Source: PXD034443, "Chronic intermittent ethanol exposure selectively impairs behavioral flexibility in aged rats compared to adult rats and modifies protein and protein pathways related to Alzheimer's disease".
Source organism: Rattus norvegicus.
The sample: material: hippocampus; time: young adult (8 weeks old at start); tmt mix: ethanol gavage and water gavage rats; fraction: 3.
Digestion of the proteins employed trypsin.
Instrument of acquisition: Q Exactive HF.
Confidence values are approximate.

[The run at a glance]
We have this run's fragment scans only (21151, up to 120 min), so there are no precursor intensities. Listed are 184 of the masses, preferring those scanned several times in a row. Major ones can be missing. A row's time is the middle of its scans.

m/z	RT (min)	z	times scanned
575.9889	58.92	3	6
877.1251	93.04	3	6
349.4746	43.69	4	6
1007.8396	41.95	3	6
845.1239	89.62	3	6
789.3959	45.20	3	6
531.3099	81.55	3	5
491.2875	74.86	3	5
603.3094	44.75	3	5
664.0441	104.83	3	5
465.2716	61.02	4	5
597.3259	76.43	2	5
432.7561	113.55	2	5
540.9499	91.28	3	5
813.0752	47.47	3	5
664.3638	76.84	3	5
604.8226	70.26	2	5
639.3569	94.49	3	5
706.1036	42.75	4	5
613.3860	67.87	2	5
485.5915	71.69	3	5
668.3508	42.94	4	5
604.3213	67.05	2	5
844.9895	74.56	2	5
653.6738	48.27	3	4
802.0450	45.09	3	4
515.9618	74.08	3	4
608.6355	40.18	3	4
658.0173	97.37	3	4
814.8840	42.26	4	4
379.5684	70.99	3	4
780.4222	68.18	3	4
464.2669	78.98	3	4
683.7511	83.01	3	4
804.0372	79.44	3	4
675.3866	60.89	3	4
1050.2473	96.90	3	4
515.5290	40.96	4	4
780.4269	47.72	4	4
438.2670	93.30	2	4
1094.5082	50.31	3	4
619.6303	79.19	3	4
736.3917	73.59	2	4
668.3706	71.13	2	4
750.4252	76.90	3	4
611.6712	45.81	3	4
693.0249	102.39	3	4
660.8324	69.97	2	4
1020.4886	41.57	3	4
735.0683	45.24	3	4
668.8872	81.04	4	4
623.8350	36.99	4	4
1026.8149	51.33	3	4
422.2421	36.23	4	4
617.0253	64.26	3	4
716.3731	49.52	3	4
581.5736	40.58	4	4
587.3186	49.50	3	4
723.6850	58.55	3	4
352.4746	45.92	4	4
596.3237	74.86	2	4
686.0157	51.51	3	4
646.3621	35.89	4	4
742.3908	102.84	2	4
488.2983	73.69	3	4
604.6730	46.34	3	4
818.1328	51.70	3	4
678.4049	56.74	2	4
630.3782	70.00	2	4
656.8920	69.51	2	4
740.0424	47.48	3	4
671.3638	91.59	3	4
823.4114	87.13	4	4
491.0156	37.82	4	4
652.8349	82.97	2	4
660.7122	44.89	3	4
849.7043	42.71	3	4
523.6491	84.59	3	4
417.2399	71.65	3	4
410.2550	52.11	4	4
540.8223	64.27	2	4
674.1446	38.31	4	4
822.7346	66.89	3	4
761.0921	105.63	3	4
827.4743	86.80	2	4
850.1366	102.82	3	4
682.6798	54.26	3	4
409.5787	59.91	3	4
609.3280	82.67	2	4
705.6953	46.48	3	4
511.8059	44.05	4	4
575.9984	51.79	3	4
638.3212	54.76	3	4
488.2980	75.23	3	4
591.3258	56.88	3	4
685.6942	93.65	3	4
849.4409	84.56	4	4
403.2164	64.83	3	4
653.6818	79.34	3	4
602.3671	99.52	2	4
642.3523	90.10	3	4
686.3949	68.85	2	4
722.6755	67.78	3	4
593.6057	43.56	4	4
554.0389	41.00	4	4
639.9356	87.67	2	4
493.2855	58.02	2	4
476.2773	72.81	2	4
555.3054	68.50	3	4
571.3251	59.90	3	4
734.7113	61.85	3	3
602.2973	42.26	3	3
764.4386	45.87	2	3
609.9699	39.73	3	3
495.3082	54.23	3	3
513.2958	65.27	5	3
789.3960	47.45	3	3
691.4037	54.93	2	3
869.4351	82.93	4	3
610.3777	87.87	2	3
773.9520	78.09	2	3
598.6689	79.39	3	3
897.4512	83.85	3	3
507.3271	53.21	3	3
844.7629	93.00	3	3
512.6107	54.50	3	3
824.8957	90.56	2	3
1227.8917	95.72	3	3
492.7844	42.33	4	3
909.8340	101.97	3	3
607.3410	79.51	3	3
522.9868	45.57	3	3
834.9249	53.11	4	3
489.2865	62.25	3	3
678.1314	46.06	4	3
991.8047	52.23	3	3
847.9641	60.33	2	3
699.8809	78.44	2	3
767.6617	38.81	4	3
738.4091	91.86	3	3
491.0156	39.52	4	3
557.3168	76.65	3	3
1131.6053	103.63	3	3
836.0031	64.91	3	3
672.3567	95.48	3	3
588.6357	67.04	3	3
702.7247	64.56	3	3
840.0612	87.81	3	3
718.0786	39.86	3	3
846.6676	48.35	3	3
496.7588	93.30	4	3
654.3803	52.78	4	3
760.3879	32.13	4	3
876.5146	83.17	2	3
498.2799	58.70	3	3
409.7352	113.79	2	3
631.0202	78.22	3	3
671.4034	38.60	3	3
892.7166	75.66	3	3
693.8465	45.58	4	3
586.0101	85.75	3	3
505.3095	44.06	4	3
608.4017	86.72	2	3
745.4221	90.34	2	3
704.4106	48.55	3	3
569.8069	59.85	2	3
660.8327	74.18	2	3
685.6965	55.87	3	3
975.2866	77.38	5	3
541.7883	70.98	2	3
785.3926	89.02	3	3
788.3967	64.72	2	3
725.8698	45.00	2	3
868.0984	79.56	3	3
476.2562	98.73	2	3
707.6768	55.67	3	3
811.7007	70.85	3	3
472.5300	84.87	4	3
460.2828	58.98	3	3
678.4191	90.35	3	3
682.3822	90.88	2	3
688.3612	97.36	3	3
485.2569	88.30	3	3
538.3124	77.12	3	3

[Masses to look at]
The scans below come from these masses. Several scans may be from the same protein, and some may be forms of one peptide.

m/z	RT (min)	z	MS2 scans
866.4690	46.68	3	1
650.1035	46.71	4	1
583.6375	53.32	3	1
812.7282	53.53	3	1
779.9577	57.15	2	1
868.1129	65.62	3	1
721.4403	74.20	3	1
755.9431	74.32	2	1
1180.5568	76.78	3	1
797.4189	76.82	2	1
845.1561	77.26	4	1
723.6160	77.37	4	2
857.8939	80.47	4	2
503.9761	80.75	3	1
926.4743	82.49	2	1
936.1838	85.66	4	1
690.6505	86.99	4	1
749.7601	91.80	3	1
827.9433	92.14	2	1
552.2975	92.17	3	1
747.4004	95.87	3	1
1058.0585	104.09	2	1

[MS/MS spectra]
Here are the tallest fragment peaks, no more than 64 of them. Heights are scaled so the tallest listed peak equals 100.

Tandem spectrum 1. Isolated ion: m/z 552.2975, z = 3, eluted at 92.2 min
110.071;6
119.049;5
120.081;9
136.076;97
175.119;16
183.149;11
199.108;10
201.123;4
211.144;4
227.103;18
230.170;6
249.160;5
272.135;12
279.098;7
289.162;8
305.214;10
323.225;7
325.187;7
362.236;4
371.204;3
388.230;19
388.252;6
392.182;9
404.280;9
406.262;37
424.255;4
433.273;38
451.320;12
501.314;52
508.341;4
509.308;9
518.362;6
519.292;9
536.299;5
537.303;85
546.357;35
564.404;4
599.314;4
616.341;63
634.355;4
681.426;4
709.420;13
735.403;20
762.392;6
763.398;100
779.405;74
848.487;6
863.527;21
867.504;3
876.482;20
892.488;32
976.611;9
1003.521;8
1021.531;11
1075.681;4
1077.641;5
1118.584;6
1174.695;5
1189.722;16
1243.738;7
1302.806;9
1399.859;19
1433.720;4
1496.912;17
Peaks accounted for: 175.119 y1 +R, 289.162 y2 +N, 388.230 y3 +V, 501.314 y4 +L, 616.341 y5 +D, 779.405 y6 +Y, 892.488 y7 +L, 1021.531 y8 +E, 1118.584 y9 +P, 406.262 b1 +[+304.2071]-T, 537.303 b2 +M, 634.355 b3 +P, 763.398 b4 +E, 876.482 b5 +L, 272.135 y2-17, 371.204 y3-17, 599.314 y5-17, 1003.521 y8-18, 519.292 b2-18, 509.308 a2, 735.403 a4, 848.487 a5, 199.108 PE-28 internal, 227.103 PE internal, 279.098 YD internal, 392.182 LYD internal, 136.076 imm(Y), 305.214 whole tag
Putative IDs:
1. [+304.2071]-TMPELYDLVNR 0.99
From: Tissue alpha-L-fucosidase (Fuca1, P17164)

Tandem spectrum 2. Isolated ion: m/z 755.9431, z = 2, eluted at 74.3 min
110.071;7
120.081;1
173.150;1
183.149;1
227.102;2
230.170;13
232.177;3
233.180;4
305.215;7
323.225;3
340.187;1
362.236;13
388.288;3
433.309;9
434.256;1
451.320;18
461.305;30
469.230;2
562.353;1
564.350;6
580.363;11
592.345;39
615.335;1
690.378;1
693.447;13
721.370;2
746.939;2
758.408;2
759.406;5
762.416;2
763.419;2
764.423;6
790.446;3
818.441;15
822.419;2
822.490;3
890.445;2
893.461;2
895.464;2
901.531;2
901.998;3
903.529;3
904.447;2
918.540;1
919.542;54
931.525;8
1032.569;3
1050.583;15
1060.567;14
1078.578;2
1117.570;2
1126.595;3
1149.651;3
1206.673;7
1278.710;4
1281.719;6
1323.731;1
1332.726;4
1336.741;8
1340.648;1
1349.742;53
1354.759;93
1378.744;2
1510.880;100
Peaks accounted for: 451.320 y1 +K[+304.2071], 580.363 y2 +E, 693.447 y3 +L, 822.490 y4 +E, 919.542 y5 +P, 1050.583 y6 +M, 1149.651 y7 +V, 362.236 b1 +[+304.2071]-G, 461.305 b2 +V, 592.345 b3 +M, 818.441 b5 +PE, 931.525 b6 +L, 1060.567 b7 +E, 562.353 y2-18, 901.531 y5-18, 1032.569 y6-18, 433.309 a2, 564.350 a3, 790.446 a5, 903.529 a6, 746.939 precursor-18^2, 1510.880 precursor, 227.102 PE internal, 340.187 PEL internal, 469.230 PELE internal, 305.215 whole tag
Putative IDs:
1. [+304.2071]-GVMPELEK[+304.2071] 0.99
From: Solute carrier family 22 member 23 (Slc22a23, Q9QZG1)

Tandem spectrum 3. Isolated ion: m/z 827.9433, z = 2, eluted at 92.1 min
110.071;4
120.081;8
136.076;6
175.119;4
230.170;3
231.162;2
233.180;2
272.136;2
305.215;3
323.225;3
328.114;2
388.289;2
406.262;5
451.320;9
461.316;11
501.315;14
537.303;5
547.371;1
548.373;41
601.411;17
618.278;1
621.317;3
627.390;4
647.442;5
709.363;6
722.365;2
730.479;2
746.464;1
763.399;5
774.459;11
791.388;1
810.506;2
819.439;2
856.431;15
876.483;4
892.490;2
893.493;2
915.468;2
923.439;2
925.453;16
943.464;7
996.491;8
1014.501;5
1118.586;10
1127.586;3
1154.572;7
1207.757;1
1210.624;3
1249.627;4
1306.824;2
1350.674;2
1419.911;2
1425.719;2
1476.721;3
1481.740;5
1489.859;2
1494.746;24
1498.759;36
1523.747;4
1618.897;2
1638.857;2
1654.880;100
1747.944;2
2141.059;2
The same neutral mass as scan 1, in a different charge state and at about the same time. The peaks in common include that scan's b1, b2, b4, b5, y1, y4, y7 and y9.
Peaks accounted for: 175.119 y1 +R, 501.315 y4 +LVN, 892.490 y7 +LYD, 1118.586 y9 +PE, 1249.627 y10 +M, 406.262 b1 +[+304.2071]-T, 537.303 b2 +M, 763.399 b4 +PE, 876.483 b5 +L, 1154.572 b7 +YD, 272.136 y2-17, 1654.880 precursor, 136.076 imm(Y), 305.215 whole tag
Putative IDs:
1. [+304.2071]-TMPELYDLVNR 0.90
From: Tissue alpha-L-fucosidase (Fuca1, P17164)

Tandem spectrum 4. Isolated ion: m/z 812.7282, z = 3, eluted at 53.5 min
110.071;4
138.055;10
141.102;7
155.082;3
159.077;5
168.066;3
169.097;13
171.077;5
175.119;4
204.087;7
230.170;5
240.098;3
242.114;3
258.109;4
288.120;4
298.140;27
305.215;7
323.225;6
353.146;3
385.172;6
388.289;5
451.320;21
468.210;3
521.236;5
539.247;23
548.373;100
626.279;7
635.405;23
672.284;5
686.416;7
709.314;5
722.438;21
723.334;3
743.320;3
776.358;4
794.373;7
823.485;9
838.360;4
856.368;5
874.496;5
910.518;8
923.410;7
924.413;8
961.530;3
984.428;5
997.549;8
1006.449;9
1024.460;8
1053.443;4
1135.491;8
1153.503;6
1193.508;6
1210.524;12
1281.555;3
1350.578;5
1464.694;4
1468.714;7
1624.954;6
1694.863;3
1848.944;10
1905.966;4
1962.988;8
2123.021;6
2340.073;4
Peaks accounted for: no ion series assigned
Putative IDs: unassigned

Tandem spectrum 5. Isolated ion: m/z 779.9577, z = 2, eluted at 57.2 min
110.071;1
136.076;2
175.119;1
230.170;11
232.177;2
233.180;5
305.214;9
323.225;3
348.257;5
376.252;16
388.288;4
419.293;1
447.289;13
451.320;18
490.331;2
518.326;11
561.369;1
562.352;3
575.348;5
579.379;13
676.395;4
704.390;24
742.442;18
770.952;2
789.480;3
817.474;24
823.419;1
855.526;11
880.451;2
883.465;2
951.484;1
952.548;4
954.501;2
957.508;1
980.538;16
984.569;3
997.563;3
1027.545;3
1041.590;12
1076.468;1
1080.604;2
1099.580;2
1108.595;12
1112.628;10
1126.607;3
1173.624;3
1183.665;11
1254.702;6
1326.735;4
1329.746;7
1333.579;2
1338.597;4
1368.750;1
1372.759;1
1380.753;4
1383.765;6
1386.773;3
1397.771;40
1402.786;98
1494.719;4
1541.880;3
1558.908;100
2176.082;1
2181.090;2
Peaks accounted for: 451.320 y1 +K[+304.2071], 579.379 y2 +Q, 742.442 y3 +Y, 855.526 y4 +L, 984.569 y5 +E, 1041.590 y6 +G, 1112.628 y7 +A, 1183.665 y8 +A, 376.252 b1 +[+304.2071]-A, 447.289 b2 +A, 518.326 b3 +A, 575.348 b4 +G, 704.390 b5 +E, 817.474 b6 +L, 980.538 b7 +Y, 1108.595 b8 +Q, 561.369 y2-18, 562.352 y2-17, 348.257 a1, 419.293 a2, 490.331 a3, 676.395 a5, 789.480 a6, 952.548 a7, 1080.604 a8, 770.952 precursor-18^2, 1558.908 precursor, 136.076 imm(Y), 305.214 whole tag
Putative IDs:
1. [+304.2071]-AAAGELYQK[+304.2071] 0.99
From: Apolipoprotein C-II (Apoc2, G3V8D4)

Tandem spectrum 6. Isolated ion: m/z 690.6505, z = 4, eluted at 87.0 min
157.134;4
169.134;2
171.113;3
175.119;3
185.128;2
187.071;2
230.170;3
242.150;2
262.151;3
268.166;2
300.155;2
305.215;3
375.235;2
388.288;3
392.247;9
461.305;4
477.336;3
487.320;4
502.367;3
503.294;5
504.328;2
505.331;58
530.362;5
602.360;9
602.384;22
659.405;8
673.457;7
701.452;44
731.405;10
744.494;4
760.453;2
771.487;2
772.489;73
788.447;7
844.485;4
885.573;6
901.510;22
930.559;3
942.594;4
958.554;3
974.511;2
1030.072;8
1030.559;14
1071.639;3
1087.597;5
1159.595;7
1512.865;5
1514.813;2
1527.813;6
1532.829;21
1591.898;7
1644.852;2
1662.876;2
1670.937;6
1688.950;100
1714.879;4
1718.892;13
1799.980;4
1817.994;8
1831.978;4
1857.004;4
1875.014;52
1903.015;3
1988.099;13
Peaks accounted for: 175.119 y1 +R, 262.151 y2 +S, 375.235 y3 +I, 503.294 y4 +Q, 602.360 y5 +V, 731.405 y6 +E, 844.485 y7 +L, 901.510 y8 +G, 1030.559 y9 +E, 1159.595 y10 +E, 1591.898 y11 +K[+304.2071], 1688.950 y12 +P, 1817.994 y13 +E, 1875.014 y14 +G, 1988.099 y15 +I, 1030.072 y16^2 +A, 392.247 b1 +[+304.2071]-S, 505.331 b2 +L, 602.384 b3 +P, 701.452 b4 +V, 772.489 b5 +A, 885.573 b6 +I, 942.594 b7 +G, 1071.639 b8 +E, 958.554 b13^2, 1670.937 y12-18, 1799.980 y13-18, 1857.004 y14-18, 487.320 b2-18, 477.336 a2, 673.457 a4, 744.494 a5, 157.134 AI-28 internal, 171.113 VA internal, 185.128 AI internal, 187.071 GE internal, 242.150 QI internal, 268.166 PVA internal, 300.155 IGE internal, 502.367 PK[+304.2071]-28 internal, 530.362 PK[+304.2071] internal, 659.405 EPK[+304.2071] internal, 788.447 EPK[+304.2071]E internal, 305.215 whole tag
Putative IDs:
1. [+304.2071]-SLPVAIGEPK[+304.2071]EEGLEVQISR 0.99
From: N-terminal EF-hand calcium-binding protein 2 (Necab2, F1LQY6)

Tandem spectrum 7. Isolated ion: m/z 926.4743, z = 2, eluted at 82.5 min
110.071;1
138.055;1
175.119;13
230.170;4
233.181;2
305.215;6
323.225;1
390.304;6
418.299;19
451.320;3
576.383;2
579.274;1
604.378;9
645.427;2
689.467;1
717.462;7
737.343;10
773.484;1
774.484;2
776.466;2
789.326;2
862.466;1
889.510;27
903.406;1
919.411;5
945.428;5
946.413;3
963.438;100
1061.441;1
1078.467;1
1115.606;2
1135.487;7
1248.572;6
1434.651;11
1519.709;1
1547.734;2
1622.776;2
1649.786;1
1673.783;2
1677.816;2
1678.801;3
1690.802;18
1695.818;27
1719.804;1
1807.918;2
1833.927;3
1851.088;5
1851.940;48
Peaks accounted for: 175.119 y1 +R, 579.274 y5, 737.343 y7 +GT, 963.438 y9 +PE, 1078.467 y10 +D, 1135.487 y11 +G, 1248.572 y12 +L, 1434.651 y13 +W, 418.299 b1 +[+304.2071]-L, 604.378 b2 +W, 717.462 b3 +L, 774.484 b4 +G, 889.510 b5 +D, 1115.606 b7 +PE, 1677.816 b13, 945.428 y9-18, 946.413 y9-17, 1061.441 y10-17, 390.304 a1, 576.383 a2, 689.467 a3, 1851.940 precursor, 305.215 whole tag
Putative IDs:
1. [+304.2071]-LWLGDPEGTSTTDR 0.99
From: Peroxisomal targeting signal 1 receptor (Pex5, Q2M2R8)

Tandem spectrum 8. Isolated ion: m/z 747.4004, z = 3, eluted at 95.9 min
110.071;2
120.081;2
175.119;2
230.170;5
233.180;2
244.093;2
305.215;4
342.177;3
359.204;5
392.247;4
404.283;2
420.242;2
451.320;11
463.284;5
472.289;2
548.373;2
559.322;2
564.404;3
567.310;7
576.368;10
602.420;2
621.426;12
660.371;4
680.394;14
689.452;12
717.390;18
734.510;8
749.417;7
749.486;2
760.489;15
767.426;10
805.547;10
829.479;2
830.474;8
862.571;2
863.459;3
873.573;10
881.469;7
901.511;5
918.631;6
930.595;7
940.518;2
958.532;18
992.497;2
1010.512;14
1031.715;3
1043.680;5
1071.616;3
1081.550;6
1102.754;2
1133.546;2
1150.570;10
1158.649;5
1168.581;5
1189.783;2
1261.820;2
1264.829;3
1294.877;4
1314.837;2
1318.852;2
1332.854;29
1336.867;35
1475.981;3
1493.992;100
Peaks accounted for: 175.119 y1 +R, 359.204 y3 +PS, 472.289 y4 +L, 559.322 y5 +S, 660.371 y6 +T, 717.390 y7 +G, 830.474 y8 +I, 901.511 y9 +A, 958.532 y10 +G, 1071.616 y11 +L, 1158.649 y12 +S, 420.242 b1 +[+304.2071]-D, 567.310 b2 +F, 680.394 b3 +L, 767.426 b4 +S, 881.469 b5 +N, 1010.512 b6 +E, 1081.550 b7 +A, 1168.581 b8 +S, 342.177 y3-17, 940.518 y10-18, 749.417 b4-18, 863.459 b5-18, 992.497 b6-18, 1150.570 b8-18, 392.247 a1, 120.081 imm(F), 305.215 whole tag
Putative IDs:
1. [+304.2071]-DFLSNEASLGAIGTSLPSR as its M+1 isotope 0.99
From: Ankyrin repeat and IBR domain-containing protein 1 (Ankib1, D4A731)

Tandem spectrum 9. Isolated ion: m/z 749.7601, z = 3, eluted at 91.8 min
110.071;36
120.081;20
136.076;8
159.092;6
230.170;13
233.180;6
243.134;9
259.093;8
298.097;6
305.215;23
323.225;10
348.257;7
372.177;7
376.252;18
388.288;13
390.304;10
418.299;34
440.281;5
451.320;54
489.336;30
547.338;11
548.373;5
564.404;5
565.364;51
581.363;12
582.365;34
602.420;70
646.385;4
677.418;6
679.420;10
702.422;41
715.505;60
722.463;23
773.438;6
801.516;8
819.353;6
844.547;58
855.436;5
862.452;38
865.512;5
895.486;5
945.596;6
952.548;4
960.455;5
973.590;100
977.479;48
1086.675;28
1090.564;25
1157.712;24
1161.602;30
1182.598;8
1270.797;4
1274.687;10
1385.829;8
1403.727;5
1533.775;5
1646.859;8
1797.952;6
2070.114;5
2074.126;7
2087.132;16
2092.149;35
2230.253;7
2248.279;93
Peaks accounted for: 451.320 y1 +K[+304.2071], 565.364 y2 +N, 702.422 y3 +H, 862.452 y4 +C[+57.0215], 977.479 y5 +D, 1090.564 y6 +I, 1161.602 y7 +A, 1274.687 y8 +I, 1403.727 y9 +E, 376.252 b1 +[+304.2071]-A, 489.336 b2 +L, 602.420 b3 +I, 715.505 b4 +L, 844.547 b5 +E, 973.590 b6 +E, 1086.675 b7 +I, 1157.712 b8 +A, 1270.797 b9 +I, 1385.829 b10 +D, 960.455 y5-17, 348.257 a1, 945.596 a6, 243.134 LE internal, 259.093 EE internal, 298.097 C[+57.0215]H internal, 372.177 LEE internal, 110.071 imm(H), 305.215 whole tag
Putative IDs:
1. [+304.2071]-ALILEEIAIDC[+57.0215]HNK[+304.2071] 0.99
From: Amyloid protein-binding protein 2 (Appbp2, A5HK05)

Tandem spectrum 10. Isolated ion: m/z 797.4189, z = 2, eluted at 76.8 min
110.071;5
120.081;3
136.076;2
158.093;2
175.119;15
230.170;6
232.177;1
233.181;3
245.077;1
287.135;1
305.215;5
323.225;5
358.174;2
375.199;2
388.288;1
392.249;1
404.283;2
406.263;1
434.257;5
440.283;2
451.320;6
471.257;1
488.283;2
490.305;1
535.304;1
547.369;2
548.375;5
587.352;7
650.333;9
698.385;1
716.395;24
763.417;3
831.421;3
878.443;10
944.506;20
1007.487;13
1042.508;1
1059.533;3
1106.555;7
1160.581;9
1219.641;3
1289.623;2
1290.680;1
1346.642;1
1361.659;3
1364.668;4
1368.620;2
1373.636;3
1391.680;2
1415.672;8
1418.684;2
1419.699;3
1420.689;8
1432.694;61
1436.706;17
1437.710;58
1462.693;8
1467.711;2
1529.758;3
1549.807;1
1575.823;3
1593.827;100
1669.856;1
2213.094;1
Peaks accounted for: 175.119 y1 +R, 375.199 y3 +AE, 488.283 y4 +L, 587.352 y5 +V, 716.395 y6 +E, 831.421 y7 +D, 944.506 y8 +I, 1059.533 y9 +D, 1160.581 y10 +T, 434.257 b1 +[+304.2071]-E, 535.304 b2 +T, 650.333 b3 +D, 763.417 b4 +I, 878.443 b5 +D, 1007.487 b6 +E, 1106.555 b7 +V, 1219.641 b8 +L, 1290.680 b9 +A, 158.093 y1-17, 287.135 y2-17, 358.174 y3-17, 471.257 y4-17, 698.385 y6-18, 1042.508 y9-17, 406.263 a1, 1593.827 precursor, 305.215 whole tag
Putative IDs:
1. [+304.2071]-ETDIDEVLAER 0.99
From: RCG57798, isoform CRA_a (rCG_57798, A6JHL9)

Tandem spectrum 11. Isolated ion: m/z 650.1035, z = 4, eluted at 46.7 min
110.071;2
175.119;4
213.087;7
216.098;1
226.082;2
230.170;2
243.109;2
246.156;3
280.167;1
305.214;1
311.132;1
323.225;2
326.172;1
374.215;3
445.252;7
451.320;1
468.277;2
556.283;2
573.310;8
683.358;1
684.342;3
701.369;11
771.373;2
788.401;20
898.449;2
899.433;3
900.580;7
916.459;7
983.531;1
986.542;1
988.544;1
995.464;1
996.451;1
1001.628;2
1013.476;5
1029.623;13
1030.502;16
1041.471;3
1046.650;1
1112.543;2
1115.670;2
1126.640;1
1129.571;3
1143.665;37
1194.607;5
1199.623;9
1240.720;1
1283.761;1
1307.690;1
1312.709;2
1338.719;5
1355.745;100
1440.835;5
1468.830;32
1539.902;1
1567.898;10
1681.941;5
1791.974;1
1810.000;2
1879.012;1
Peaks accounted for: 175.119 y1 +R, 246.156 y2 +A, 374.215 y3 +Q, 445.252 y4 +A, 573.310 y5 +Q, 701.369 y6 +Q, 788.401 y7 +S, 916.459 y8 +Q, 1030.502 y9 +N, 1129.571 y10 +V, 468.277 b1 +[+304.2071]-Y, 900.580 b2 +K[+304.2071], 1029.623 b3 +E, 1143.665 b4 +N, 1240.720 b5 +P, 1355.745 b6 +D, 1468.830 b7 +I, 1567.898 b8 +V, 1681.941 b9 +N, 1810.000 b10 +Q, 556.283 y5-17, 684.342 y6-17, 771.373 y7-17, 898.449 y8-18, 899.433 y8-17, 1013.476 y9-17, 1112.543 y10-17, 1126.640 b4-17, 1338.719 b6-17, 1791.974 b10-18, 1879.012 b11-18, 1001.628 a3, 1115.670 a4, 1440.835 a7, 1539.902 a8, 213.087 PD internal, 216.098 QS internal, 243.109 NQ internal, 326.172 PDI internal, 305.214 whole tag
Putative IDs:
1. [+304.2071]-YK[+304.2071]ENPDIVNQSQQAQAR 0.99
From: E3 ubiquitin-protein ligase ARIH2 (Arih2, A0A8I6A0Y1)

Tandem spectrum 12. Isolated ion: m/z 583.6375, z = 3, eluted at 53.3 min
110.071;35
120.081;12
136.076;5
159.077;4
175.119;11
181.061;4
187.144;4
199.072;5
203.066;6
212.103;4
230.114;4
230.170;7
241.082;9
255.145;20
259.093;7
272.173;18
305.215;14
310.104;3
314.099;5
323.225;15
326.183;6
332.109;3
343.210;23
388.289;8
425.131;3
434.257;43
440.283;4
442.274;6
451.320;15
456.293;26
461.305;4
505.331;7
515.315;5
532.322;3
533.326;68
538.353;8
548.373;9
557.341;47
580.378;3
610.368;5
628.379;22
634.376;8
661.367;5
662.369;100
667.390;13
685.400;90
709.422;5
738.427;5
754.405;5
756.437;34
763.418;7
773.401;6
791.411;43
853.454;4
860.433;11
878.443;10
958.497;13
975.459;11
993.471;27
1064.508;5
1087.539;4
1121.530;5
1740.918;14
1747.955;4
Peaks accounted for: 175.119 y1 +R, 272.173 y2 +P, 343.210 y3 +A, 456.293 y4 +L, 557.341 y5 +T, 628.379 y6 +A, 685.400 y7 +G, 756.437 y8 +A, 958.497 y10 +SD, 1087.539 y11 +E, 434.257 b1 +[+304.2071]-E, 533.326 b2 +V, 662.369 b3 +E, 791.411 b4 +E, 878.443 b5 +S, 993.471 b6 +D, 1064.508 b7 +A, 1121.530 b8 +G, 255.145 y2-17, 326.183 y3-17, 610.368 y6-18, 667.390 y7-18, 738.427 y8-18, 853.454 y9-18, 515.315 b2-18, 773.401 b4-18, 860.433 b5-18, 975.459 b6-18, 505.331 a2, 634.376 a3, 763.418 a4, 203.066 SD internal, 212.103 GAT-18 internal, 230.114 GAT internal, 241.082 EE-18 internal, 259.093 EE internal, 314.099 ESD-18 internal, 332.109 ESD internal, 305.215 whole tag
Putative IDs:
1. [+304.2071]-EVEESDAGATLAPR 0.99
From: RCG57798, isoform CRA_a (rCG_57798, A6JHL9)

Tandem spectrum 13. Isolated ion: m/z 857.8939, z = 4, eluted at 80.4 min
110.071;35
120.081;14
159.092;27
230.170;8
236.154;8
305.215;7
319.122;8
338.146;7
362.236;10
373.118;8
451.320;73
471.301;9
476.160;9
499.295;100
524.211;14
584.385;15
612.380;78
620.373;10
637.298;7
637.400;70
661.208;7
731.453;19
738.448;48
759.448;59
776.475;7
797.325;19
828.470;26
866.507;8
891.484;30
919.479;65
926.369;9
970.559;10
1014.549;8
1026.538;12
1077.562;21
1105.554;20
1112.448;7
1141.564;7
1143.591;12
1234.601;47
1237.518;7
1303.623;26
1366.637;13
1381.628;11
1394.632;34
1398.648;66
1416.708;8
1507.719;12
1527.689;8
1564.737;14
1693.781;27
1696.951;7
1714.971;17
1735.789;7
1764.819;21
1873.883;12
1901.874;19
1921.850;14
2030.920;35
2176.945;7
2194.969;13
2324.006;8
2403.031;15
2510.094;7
Peaks accounted for: 451.320 y1 +K[+304.2071], 637.400 y2 +W, 738.448 y3 +T, 866.507 y4 +Q, 1026.538 y5 +C[+57.0215], 1141.564 y6 +D, 1398.648 y8 +PC[+57.0215], 1527.689 y9 +E, 1735.789 y11 +AH, 1921.850 y13 +GE, 2194.969 y15 +C[+57.0215]L, 2324.006 y16 +E, 2510.094 y17 +W, 362.236 b1 +[+304.2071]-G, 499.295 b2 +H, 612.380 b3 +L, 759.448 b4 +F, 919.479 b5 +C[+57.0215], 1105.554 b6 +W, 1234.601 b7 +E, 1394.632 b8 +C[+57.0215], 1507.719 b9 +L, 1564.737 b10 +G, 1693.781 b11 +E, 1764.819 b12 +A, 1901.874 b13 +H, 2030.920 b14 +E, 2403.031 b17 +PC[+57.0215]D, 620.373 y2-17, 1381.628 y8-17, 2176.945 y15-18, 471.301 a2, 584.385 a3, 731.453 a4, 891.484 a5, 1077.562 a6, 1366.637 a8, 1873.883 a13, 338.146 EAH internal, 373.118 PC[+57.0215]D internal, 476.160 C[+57.0215]WE internal, 661.208 PC[+57.0215]DC[+57.0215]Q internal, 110.071 imm(H), 120.081 imm(F), 159.092 imm(W), 305.215 whole tag
Putative IDs:
1. [+304.2071]-GHLFC[+57.0215]WEC[+57.0215]LGEAHEPC[+57.0215]DC[+57.0215]QTWK[+304.2071] 0.99
From: Ankyrin repeat and IBR domain-containing protein 1 (Ankib1, D4A731)

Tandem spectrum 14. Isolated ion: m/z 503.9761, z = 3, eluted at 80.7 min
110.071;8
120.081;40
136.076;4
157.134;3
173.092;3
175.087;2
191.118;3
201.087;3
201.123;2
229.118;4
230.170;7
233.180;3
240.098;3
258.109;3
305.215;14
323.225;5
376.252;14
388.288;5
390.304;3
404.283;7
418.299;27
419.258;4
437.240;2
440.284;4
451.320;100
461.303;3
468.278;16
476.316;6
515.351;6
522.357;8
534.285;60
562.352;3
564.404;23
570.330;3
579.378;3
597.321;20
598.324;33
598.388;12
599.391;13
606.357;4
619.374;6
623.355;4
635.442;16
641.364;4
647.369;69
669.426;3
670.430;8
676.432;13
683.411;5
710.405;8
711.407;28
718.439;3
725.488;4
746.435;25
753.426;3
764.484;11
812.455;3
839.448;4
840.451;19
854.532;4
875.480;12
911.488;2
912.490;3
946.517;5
Peaks accounted for: 451.320 y1 +K[+304.2071], 564.404 y2 +L, 635.442 y3 +A, 764.484 y4 +E, 419.258 b1 +[+304.2071]-N, 534.285 b2 +D, 647.369 b3 +L, 746.435 b4 +V, 875.480 b5 +E, 946.517 b6 +A, 619.374 a3, 718.439 a4, 173.092 EA-28 internal, 201.087 EA internal, 201.123 DL-28 internal, 229.118 DL internal, 305.215 whole tag
Putative IDs:
1. [+304.2071]-NDLVEALK[+304.2071] 0.99
From: F-actin-capping protein subunit beta (Capzb, Q5XI32)

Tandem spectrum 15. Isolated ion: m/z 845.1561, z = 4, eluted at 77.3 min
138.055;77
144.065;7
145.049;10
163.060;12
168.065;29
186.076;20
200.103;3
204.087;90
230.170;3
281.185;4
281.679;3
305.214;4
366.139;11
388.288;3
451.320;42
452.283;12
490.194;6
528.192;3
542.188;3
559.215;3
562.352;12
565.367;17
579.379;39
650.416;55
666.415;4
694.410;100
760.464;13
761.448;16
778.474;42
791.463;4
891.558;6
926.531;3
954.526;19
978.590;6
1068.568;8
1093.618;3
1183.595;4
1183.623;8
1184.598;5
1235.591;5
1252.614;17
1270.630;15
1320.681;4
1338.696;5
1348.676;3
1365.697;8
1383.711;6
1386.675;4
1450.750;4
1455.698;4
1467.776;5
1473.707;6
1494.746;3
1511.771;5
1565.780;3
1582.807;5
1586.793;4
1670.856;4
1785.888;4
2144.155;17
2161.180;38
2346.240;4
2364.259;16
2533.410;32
Peaks accounted for: 451.320 y1 +K[+304.2071], 579.379 y2 +Q, 650.416 y3 +A, 778.474 y4 +Q, 891.558 y5 +I, 978.590 y6 +S, 1093.618 y7 +D, 1467.776 y10 +PYN, 452.283 b1 +[+304.2071]-F, 565.367 b2 +L, 694.410 b3 +E, 791.463 b4 +P, 954.526 b5 +Y, 1068.568 b6 +N, 1183.595 b7 +D, 1270.630 b8 +S, 1383.711 b9 +I, 1511.771 b10 +Q, 1582.807 b11 +A, 562.352 y2-17, 281.679 y2-17^2, 760.464 y4-18, 761.448 y4-17, 1450.750 y10-17, 1252.614 b8-18, 1365.697 b9-18, 1494.746 b10-17, 1565.780 b11-17, 666.415 a3, 926.531 a5, 138.055 ox HexNAc fragment, 144.065 ox HexNAc fragment, 168.065 ox HexNAc-2H2O, 186.076 ox HexNAc-H2O, 204.087 ox HexNAc, 366.139 ox HexHexNAc, 528.192 ox Hex2HexNAc, 2161.180 Y0, 2364.259 Y1, 200.103 QA internal, 490.194 PYND internal, 305.214 whole tag, 1184.598 b7 iso1
Putative IDs:
1. [+304.2071]-FLEPYN[+1216.4229]DSIQAQK[+304.2071] 0.90
From: Sodium/potassium-transporting ATPase subunit beta-2 (Atp1b2, P13638)

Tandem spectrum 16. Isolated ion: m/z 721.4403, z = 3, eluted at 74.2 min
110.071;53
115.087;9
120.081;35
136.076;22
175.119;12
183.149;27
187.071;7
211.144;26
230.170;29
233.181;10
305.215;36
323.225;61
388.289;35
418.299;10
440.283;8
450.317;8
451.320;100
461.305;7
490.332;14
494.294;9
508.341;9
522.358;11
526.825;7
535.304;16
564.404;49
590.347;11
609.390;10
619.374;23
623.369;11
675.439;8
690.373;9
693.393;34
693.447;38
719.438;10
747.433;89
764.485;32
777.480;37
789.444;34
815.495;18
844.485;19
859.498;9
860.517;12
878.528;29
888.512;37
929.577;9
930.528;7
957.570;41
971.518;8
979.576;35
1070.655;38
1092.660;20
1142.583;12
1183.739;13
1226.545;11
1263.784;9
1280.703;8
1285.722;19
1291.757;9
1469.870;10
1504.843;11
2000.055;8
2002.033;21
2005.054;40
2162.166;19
Peaks accounted for: 451.320 y1 +K[+304.2071], 564.404 y2 +L, 693.447 y3 +E, 764.485 y4 +A, 878.528 y5 +N, 979.576 y6 +T, 1092.660 y7 +L, 490.332 b2 +K[+304.2071]G, 619.374 b3 +E, 747.433 b4 +Q, 844.485 b5 +P, 957.570 b6 +L, 1070.655 b7 +L, 1183.739 b8 +L, 1469.870 b11 +TNA, 675.439 y3-18, 860.517 y5-18, 526.825 b7-18^2, 719.438 a4, 929.577 a6, 183.149 PL-28 internal, 187.071 GE internal, 211.144 PL internal, 305.215 whole tag
Putative IDs:
1. K[+304.2071]GEQPLLLTNAELK[+304.2071] 0.99
From: Solute carrier family 22 member 23 (Slc22a23, Q9QZG1)

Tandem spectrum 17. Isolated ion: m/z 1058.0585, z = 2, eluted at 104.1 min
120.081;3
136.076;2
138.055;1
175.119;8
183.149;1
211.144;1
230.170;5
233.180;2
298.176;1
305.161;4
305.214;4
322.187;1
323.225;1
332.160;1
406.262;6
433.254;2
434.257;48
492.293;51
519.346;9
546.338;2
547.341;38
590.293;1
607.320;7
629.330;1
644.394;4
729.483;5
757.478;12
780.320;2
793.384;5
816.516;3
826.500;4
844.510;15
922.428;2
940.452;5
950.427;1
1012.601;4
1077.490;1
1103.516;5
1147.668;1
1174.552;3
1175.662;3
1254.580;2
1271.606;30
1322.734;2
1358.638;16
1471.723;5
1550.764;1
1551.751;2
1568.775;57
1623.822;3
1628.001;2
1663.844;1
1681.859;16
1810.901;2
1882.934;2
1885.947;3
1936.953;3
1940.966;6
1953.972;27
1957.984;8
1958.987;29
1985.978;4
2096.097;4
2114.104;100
Peaks accounted for: 175.119 y1 +R, 322.187 y2 +F, 492.293 y4 +GI, 607.320 y5 +D, 793.384 y7 +GE, 940.452 y8 +F, 1103.516 y9 +Y, 1174.552 y10 +A, 1271.606 y11 +P, 1358.638 y12 +S, 1471.723 y13 +L, 1568.775 y14 +P, 1681.859 y15 +L, 434.257 b1 +[+304.2071]-E, 547.341 b2 +L, 644.394 b3 +P, 757.478 b4 +L, 844.510 b5 +S, 1012.601 b7 +PA, 1175.662 b8 +Y, 1322.734 b9 +F, 1623.822 b12 +GED, 305.161 y2-17, 590.293 y5-17, 1254.580 y11-17, 1550.764 y14-18, 1551.751 y14-17, 1663.844 y15-18, 826.500 b5-18, 406.262 a1, 519.346 a2, 729.483 a4, 816.516 a5, 1147.668 a8, 183.149 LP-28 internal, 211.144 LP internal, 298.176 PLS internal, 332.160 PAY internal, 629.330 PLSPAY internal, 120.081 imm(F), 136.076 imm(Y), 305.214 whole tag
Putative IDs:
1. [+304.2071]-ELPLSPAYFGEDGIFR 0.99
From: Pre-B-cell leukemia transcription factor-interacting protein 1 (Pbxip1, A2VD12)

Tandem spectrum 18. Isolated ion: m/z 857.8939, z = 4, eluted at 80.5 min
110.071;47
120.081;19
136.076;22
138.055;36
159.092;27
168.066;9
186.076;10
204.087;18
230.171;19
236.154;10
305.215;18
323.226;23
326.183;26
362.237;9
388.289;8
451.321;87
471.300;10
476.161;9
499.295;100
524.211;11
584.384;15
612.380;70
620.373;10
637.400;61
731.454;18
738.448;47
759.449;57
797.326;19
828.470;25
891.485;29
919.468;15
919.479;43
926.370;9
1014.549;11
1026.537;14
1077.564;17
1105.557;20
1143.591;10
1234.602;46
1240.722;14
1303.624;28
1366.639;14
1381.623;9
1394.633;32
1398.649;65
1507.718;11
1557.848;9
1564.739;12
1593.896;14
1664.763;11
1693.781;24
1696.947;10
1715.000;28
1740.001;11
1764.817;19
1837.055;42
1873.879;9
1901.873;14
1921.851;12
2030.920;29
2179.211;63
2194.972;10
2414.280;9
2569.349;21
The same precursor as scan 13 and at about the same time. Recurring here: that scan's b14, y1, y2, y3, y5, y8, y13 and y15.
Peaks accounted for: 451.321 y1 +K[+304.2071], 637.400 y2 +W, 738.448 y3 +T, 1026.537 y5 +C[+57.0215]Q, 1398.649 y8 +PC[+57.0215]D, 1664.763 y10 +HE, 1921.851 y13 +GEA, 2194.972 y15 +C[+57.0215]L, 362.237 b1 +[+304.2071]-G, 499.295 b2 +H, 612.380 b3 +L, 759.449 b4 +F, 919.479 b5 +C[+57.0215], 1105.557 b6 +W, 1234.602 b7 +E, 1394.633 b8 +C[+57.0215], 1507.718 b9 +L, 1564.739 b10 +G, 1693.781 b11 +E, 1764.817 b12 +A, 1901.873 b13 +H, 2030.920 b14 +E, 620.373 y2-17, 1381.623 y8-17, 471.300 a2, 584.384 a3, 731.454 a4, 891.485 a5, 1077.564 a6, 1366.639 a8, 1873.879 a13, 476.161 C[+57.0215]WE internal, 110.071 imm(H), 120.081 imm(F), 159.092 imm(W), 305.215 whole tag
Putative IDs:
1. [+304.2071]-GHLFC[+57.0215]WEC[+57.0215]LGEAHEPC[+57.0215]DC[+57.0215]QTWK[+304.2071] 0.99
From: Ankyrin repeat and IBR domain-containing protein 1 (Ankib1, D4A731)

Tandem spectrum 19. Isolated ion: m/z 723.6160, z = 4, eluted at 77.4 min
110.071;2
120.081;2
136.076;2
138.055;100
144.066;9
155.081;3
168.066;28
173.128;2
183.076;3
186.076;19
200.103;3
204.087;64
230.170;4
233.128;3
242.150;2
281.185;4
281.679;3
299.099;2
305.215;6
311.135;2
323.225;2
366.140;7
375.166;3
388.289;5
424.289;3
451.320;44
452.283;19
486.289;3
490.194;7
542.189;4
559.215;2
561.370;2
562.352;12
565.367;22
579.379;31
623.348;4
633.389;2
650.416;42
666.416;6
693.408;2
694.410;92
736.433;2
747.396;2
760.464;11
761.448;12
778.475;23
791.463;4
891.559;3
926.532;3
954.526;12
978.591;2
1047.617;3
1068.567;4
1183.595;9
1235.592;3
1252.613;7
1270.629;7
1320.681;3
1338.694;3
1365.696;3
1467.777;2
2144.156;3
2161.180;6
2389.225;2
Peaks accounted for: no ion series assigned
Putative IDs: no confident match

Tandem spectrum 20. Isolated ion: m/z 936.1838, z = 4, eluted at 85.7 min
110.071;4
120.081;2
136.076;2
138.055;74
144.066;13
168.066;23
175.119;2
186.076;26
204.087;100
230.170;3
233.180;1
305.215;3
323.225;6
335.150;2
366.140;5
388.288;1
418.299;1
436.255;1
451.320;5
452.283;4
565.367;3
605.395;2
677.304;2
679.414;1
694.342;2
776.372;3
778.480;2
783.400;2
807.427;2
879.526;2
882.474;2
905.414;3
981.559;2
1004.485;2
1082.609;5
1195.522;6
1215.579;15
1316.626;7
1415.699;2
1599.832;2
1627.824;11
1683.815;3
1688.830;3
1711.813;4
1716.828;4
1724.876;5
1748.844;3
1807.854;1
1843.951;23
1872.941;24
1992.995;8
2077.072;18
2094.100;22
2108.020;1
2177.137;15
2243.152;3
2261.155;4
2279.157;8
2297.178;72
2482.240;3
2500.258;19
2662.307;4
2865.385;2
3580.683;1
Peaks accounted for: 175.119 y1 +R, 335.150 y2 +C[+57.0215], 677.304 y5 +NVE, 776.372 y6 +V, 905.414 y7 +E, 1004.485 y8 +V, 1215.579 y10 +PN, 1316.626 y11 +T, 1415.699 y12 +V, 452.283 b1 +[+304.2071]-F, 565.367 b2 +L, 679.414 b3 +N, 778.480 b4 +V, 879.526 b5 +T, 138.055 ox HexNAc fragment, 144.066 ox HexNAc fragment, 168.066 ox HexNAc-2H2O, 186.076 ox HexNAc-H2O, 204.087 ox HexNAc, 366.140 ox HexHexNAc, 2094.100 Y0, 2297.178 Y1, 2500.258 Y2, 2662.307 Y3, 120.081 imm(F), 305.215 whole tag
Putative IDs:
1. [+304.2071]-FLN[+1647.6132]VTPNVEVNVEC[+57.0215]R 0.90
From: Sodium/potassium-transporting ATPase subunit beta-2 (Atp1b2, P13638)

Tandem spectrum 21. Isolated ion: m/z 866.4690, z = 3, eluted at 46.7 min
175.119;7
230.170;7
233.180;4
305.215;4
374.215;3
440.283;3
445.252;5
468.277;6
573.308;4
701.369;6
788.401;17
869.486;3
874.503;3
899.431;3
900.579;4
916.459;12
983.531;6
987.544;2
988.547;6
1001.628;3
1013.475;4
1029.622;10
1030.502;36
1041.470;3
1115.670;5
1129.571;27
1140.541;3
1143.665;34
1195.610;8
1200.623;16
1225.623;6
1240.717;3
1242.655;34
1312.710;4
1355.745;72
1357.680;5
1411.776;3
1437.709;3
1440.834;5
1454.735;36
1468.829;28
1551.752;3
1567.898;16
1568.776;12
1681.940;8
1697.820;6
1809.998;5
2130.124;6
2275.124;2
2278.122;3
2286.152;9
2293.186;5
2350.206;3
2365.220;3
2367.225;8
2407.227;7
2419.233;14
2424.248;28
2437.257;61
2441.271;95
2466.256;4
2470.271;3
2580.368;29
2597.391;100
The same neutral mass as scan 11, in a different charge state and at about the same time. Recurring here: scan 11's y3, y4, y5, y6, y7, y8, y9 and y10.
Peaks accounted for: 175.119 y1 +R, 374.215 y3 +QA, 445.252 y4 +A, 573.308 y5 +Q, 701.369 y6 +Q, 788.401 y7 +S, 916.459 y8 +Q, 1030.502 y9 +N, 1129.571 y10 +V, 1242.655 y11 +I, 1357.680 y12 +D, 1454.735 y13 +P, 1568.776 y14 +N, 1697.820 y15 +E, 2130.124 y16 +K[+304.2071], 468.277 b1 +[+304.2071]-Y, 900.579 b2 +K[+304.2071], 1029.622 b3 +E, 1143.665 b4 +N, 1240.717 b5 +P, 1355.745 b6 +D, 1468.829 b7 +I, 1567.898 b8 +V, 1681.940 b9 +N, 1809.998 b10 +Q, 899.431 y8-17, 1013.475 y9-17, 1225.623 y11-17, 1437.709 y13-17, 1551.752 y14-17, 440.283 a1, 1001.628 a3, 1115.670 a4, 1440.834 a7, 2597.391 precursor, 305.215 whole tag
Putative IDs:
1. [+304.2071]-YK[+304.2071]ENPDIVNQSQQAQAR 0.99
From: E3 ubiquitin-protein ligase ARIH2 (Arih2, A0A8I6A0Y1)

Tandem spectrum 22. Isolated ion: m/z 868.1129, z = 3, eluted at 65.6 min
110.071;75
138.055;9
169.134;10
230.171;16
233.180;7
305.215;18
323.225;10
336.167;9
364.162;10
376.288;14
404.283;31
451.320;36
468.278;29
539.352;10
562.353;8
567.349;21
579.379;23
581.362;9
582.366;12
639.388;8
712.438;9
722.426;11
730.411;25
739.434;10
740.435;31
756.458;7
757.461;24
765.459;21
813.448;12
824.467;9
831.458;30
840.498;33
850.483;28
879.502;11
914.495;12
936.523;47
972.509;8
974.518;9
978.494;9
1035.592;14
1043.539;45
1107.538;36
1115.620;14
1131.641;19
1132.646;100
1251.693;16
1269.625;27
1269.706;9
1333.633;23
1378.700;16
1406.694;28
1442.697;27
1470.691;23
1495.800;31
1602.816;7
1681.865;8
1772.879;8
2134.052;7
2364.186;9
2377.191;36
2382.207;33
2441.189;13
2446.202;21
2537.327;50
Peaks accounted for: 451.320 y1 +K[+304.2071], 579.379 y2 +Q, 765.459 y3 +W, 879.502 y4 +N, 936.523 y5 +G, 1035.592 y6 +V, 1132.646 y7 +P, 1269.706 y8 +H, 1495.800 y10 +PE, 404.283 b1 +[+304.2071]-V, 567.349 b2 +Y, 730.411 b3 +Y, 831.458 b4 +T, 978.494 b5 +M[+15.9949], 1107.538 b6 +E, 1333.633 b8 +PE, 1470.691 b9 +H, 562.353 y2-17, 1115.620 y7-17, 813.448 b4-18, 914.495 b5-64, 1043.539 b6-64, 1406.694 b9-64, 1602.816 b11-64, 376.288 a1, 539.352 a2, 1442.697 a9, 364.162 PEH internal, 110.071 imm(H), 305.215 whole tag
Putative IDs:
1. [+304.2071]-VYYTM[+15.9949]EPEHPVGNWQK[+304.2071] 0.99
From: Receptor-type tyrosine-protein phosphatase S (Ptprs, Q64605)

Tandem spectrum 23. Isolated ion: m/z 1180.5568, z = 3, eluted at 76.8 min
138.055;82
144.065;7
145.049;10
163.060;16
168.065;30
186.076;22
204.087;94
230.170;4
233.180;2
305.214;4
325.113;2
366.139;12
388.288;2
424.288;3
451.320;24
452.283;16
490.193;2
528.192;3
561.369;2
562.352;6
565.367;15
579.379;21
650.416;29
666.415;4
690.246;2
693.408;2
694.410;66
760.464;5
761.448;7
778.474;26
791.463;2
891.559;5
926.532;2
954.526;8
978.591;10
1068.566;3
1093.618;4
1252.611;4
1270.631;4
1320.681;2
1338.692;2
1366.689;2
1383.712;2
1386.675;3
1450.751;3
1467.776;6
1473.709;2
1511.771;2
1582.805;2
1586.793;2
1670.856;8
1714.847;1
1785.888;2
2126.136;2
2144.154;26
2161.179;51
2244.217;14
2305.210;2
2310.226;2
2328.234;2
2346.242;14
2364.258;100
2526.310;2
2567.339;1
Peaks accounted for: 451.320 y1 +K[+304.2071], 579.379 y2 +Q, 650.416 y3 +A, 778.474 y4 +Q, 891.559 y5 +I, 978.591 y6 +S, 1093.618 y7 +D, 1467.776 y10 +PYN, 452.283 b1 +[+304.2071]-F, 565.367 b2 +L, 694.410 b3 +E, 791.463 b4 +P, 954.526 b5 +Y, 1068.566 b6 +N, 1270.631 b8 +DS, 1383.712 b9 +I, 1511.771 b10 +Q, 1582.805 b11 +A, 561.369 y2-18, 562.352 y2-17, 760.464 y4-18, 761.448 y4-17, 1450.751 y10-17, 1252.611 b8-18, 1366.689 b9-17, 424.288 a1, 666.415 a3, 926.532 a5, 138.055 ox HexNAc fragment, 144.065 ox HexNAc fragment, 168.065 ox HexNAc-2H2O, 186.076 ox HexNAc-H2O, 204.087 ox HexNAc, 366.139 ox HexHexNAc, 528.192 ox Hex2HexNAc, 2161.179 Y0, 2364.258 Y1, 2567.339 Y2, 490.193 PYND internal, 305.214 whole tag
Putative IDs:
1. [+304.2071]-FLEPYN[+1378.4757]DSIQAQK[+304.2071] 0.90
From: Sodium/potassium-transporting ATPase subunit beta-2 (Atp1b2, P13638)

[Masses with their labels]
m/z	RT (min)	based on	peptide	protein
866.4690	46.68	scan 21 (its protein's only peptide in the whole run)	[+304.2071]-YK[+304.2071]ENPDIVNQSQQAQAR	Arih2 (rests on one peptide)
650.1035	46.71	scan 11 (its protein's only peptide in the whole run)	[+304.2071]-YK[+304.2071]ENPDIVNQSQQAQAR	Arih2 (rests on one peptide)
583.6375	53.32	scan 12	[+304.2071]-EVEESDAGATLAPR	RCG57798, isoform CRA_a (A6JHL9)
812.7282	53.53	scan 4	unknown	-
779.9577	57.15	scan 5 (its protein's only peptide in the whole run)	[+304.2071]-AAAGELYQK[+304.2071]	Apoc2 (rests on one peptide)
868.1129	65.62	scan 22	[+304.2071]-VYYTM[+15.9949]EPEHPVGNWQK[+304.2071]	Ptprs
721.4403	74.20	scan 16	K[+304.2071]GEQPLLLTNAELK[+304.2071]	Slc22a23
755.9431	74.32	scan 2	[+304.2071]-GVMPELEK[+304.2071]	Slc22a23
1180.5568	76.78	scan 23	[+304.2071]-FLEPYN[+1378.4757]DSIQAQK[+304.2071]	Atp1b2
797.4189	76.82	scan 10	[+304.2071]-ETDIDEVLAER	RCG57798, isoform CRA_a (A6JHL9)
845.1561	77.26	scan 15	[+304.2071]-FLEPYN[+1216.4229]DSIQAQK[+304.2071]	Atp1b2
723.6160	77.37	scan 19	unknown	-
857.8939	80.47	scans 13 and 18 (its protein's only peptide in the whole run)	[+304.2071]-GHLFC[+57.0215]WEC[+57.0215]LGEAHEPC[+57.0215]DC[+57.0215]QTWK[+304.2071]	Ankib1 (rests on one peptide)
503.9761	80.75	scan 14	[+304.2071]-NDLVEALK[+304.2071]	Capzb
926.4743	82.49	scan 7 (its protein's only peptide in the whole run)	[+304.2071]-LWLGDPEGTSTTDR	Pex5 (rests on one peptide)
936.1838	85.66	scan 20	[+304.2071]-FLN[+1647.6132]VTPNVEVNVEC[+57.0215]R	Atp1b2
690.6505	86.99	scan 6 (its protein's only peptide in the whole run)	[+304.2071]-SLPVAIGEPK[+304.2071]EEGLEVQISR	Necab2 (rests on one peptide)
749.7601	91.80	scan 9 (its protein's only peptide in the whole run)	[+304.2071]-ALILEEIAIDC[+57.0215]HNK[+304.2071]	Appbp2 (rests on one peptide)
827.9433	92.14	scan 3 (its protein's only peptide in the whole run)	[+304.2071]-TMPELYDLVNR	Fuca1 (rests on one peptide)
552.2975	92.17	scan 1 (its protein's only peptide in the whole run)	[+304.2071]-TMPELYDLVNR	Fuca1 (rests on one peptide)
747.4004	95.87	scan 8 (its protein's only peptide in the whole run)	[+304.2071]-DFLSNEASLGAIGTSLPSR as its M+1 isotope	Ankib1 (rests on one peptide)
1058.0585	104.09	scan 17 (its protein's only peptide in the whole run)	[+304.2071]-ELPLSPAYFGEDGIFR	Pbxip1 (rests on one peptide)

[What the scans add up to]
- Scans 2 and 16: 2 peptides of Solute carrier family 22 member 23 (Slc22a23, Q9QZG1). These scans cover residues 395-402 and 649-662 of its 689 residues.
- Scans 8, 13 and 18: 2 peptides of Ankyrin repeat and IBR domain-containing protein 1 (Ankib1, D4A731). These scans cover residues 462-483 and 878-896 of its 1091 residues.
- Scans 10 and 12: 2 peptides of RCG57798, isoform CRA_a (rCG_57798, A6JHL9). These scans cover residues 296-306 and 382-395 of its 923 residues.
- Scans 15, 20 and 23: 2 peptides of Sodium/potassium-transporting ATPase subunit beta-2 (Atp1b2, P13638). These scans cover residues 113-125 and 248-262 of its 290 residues.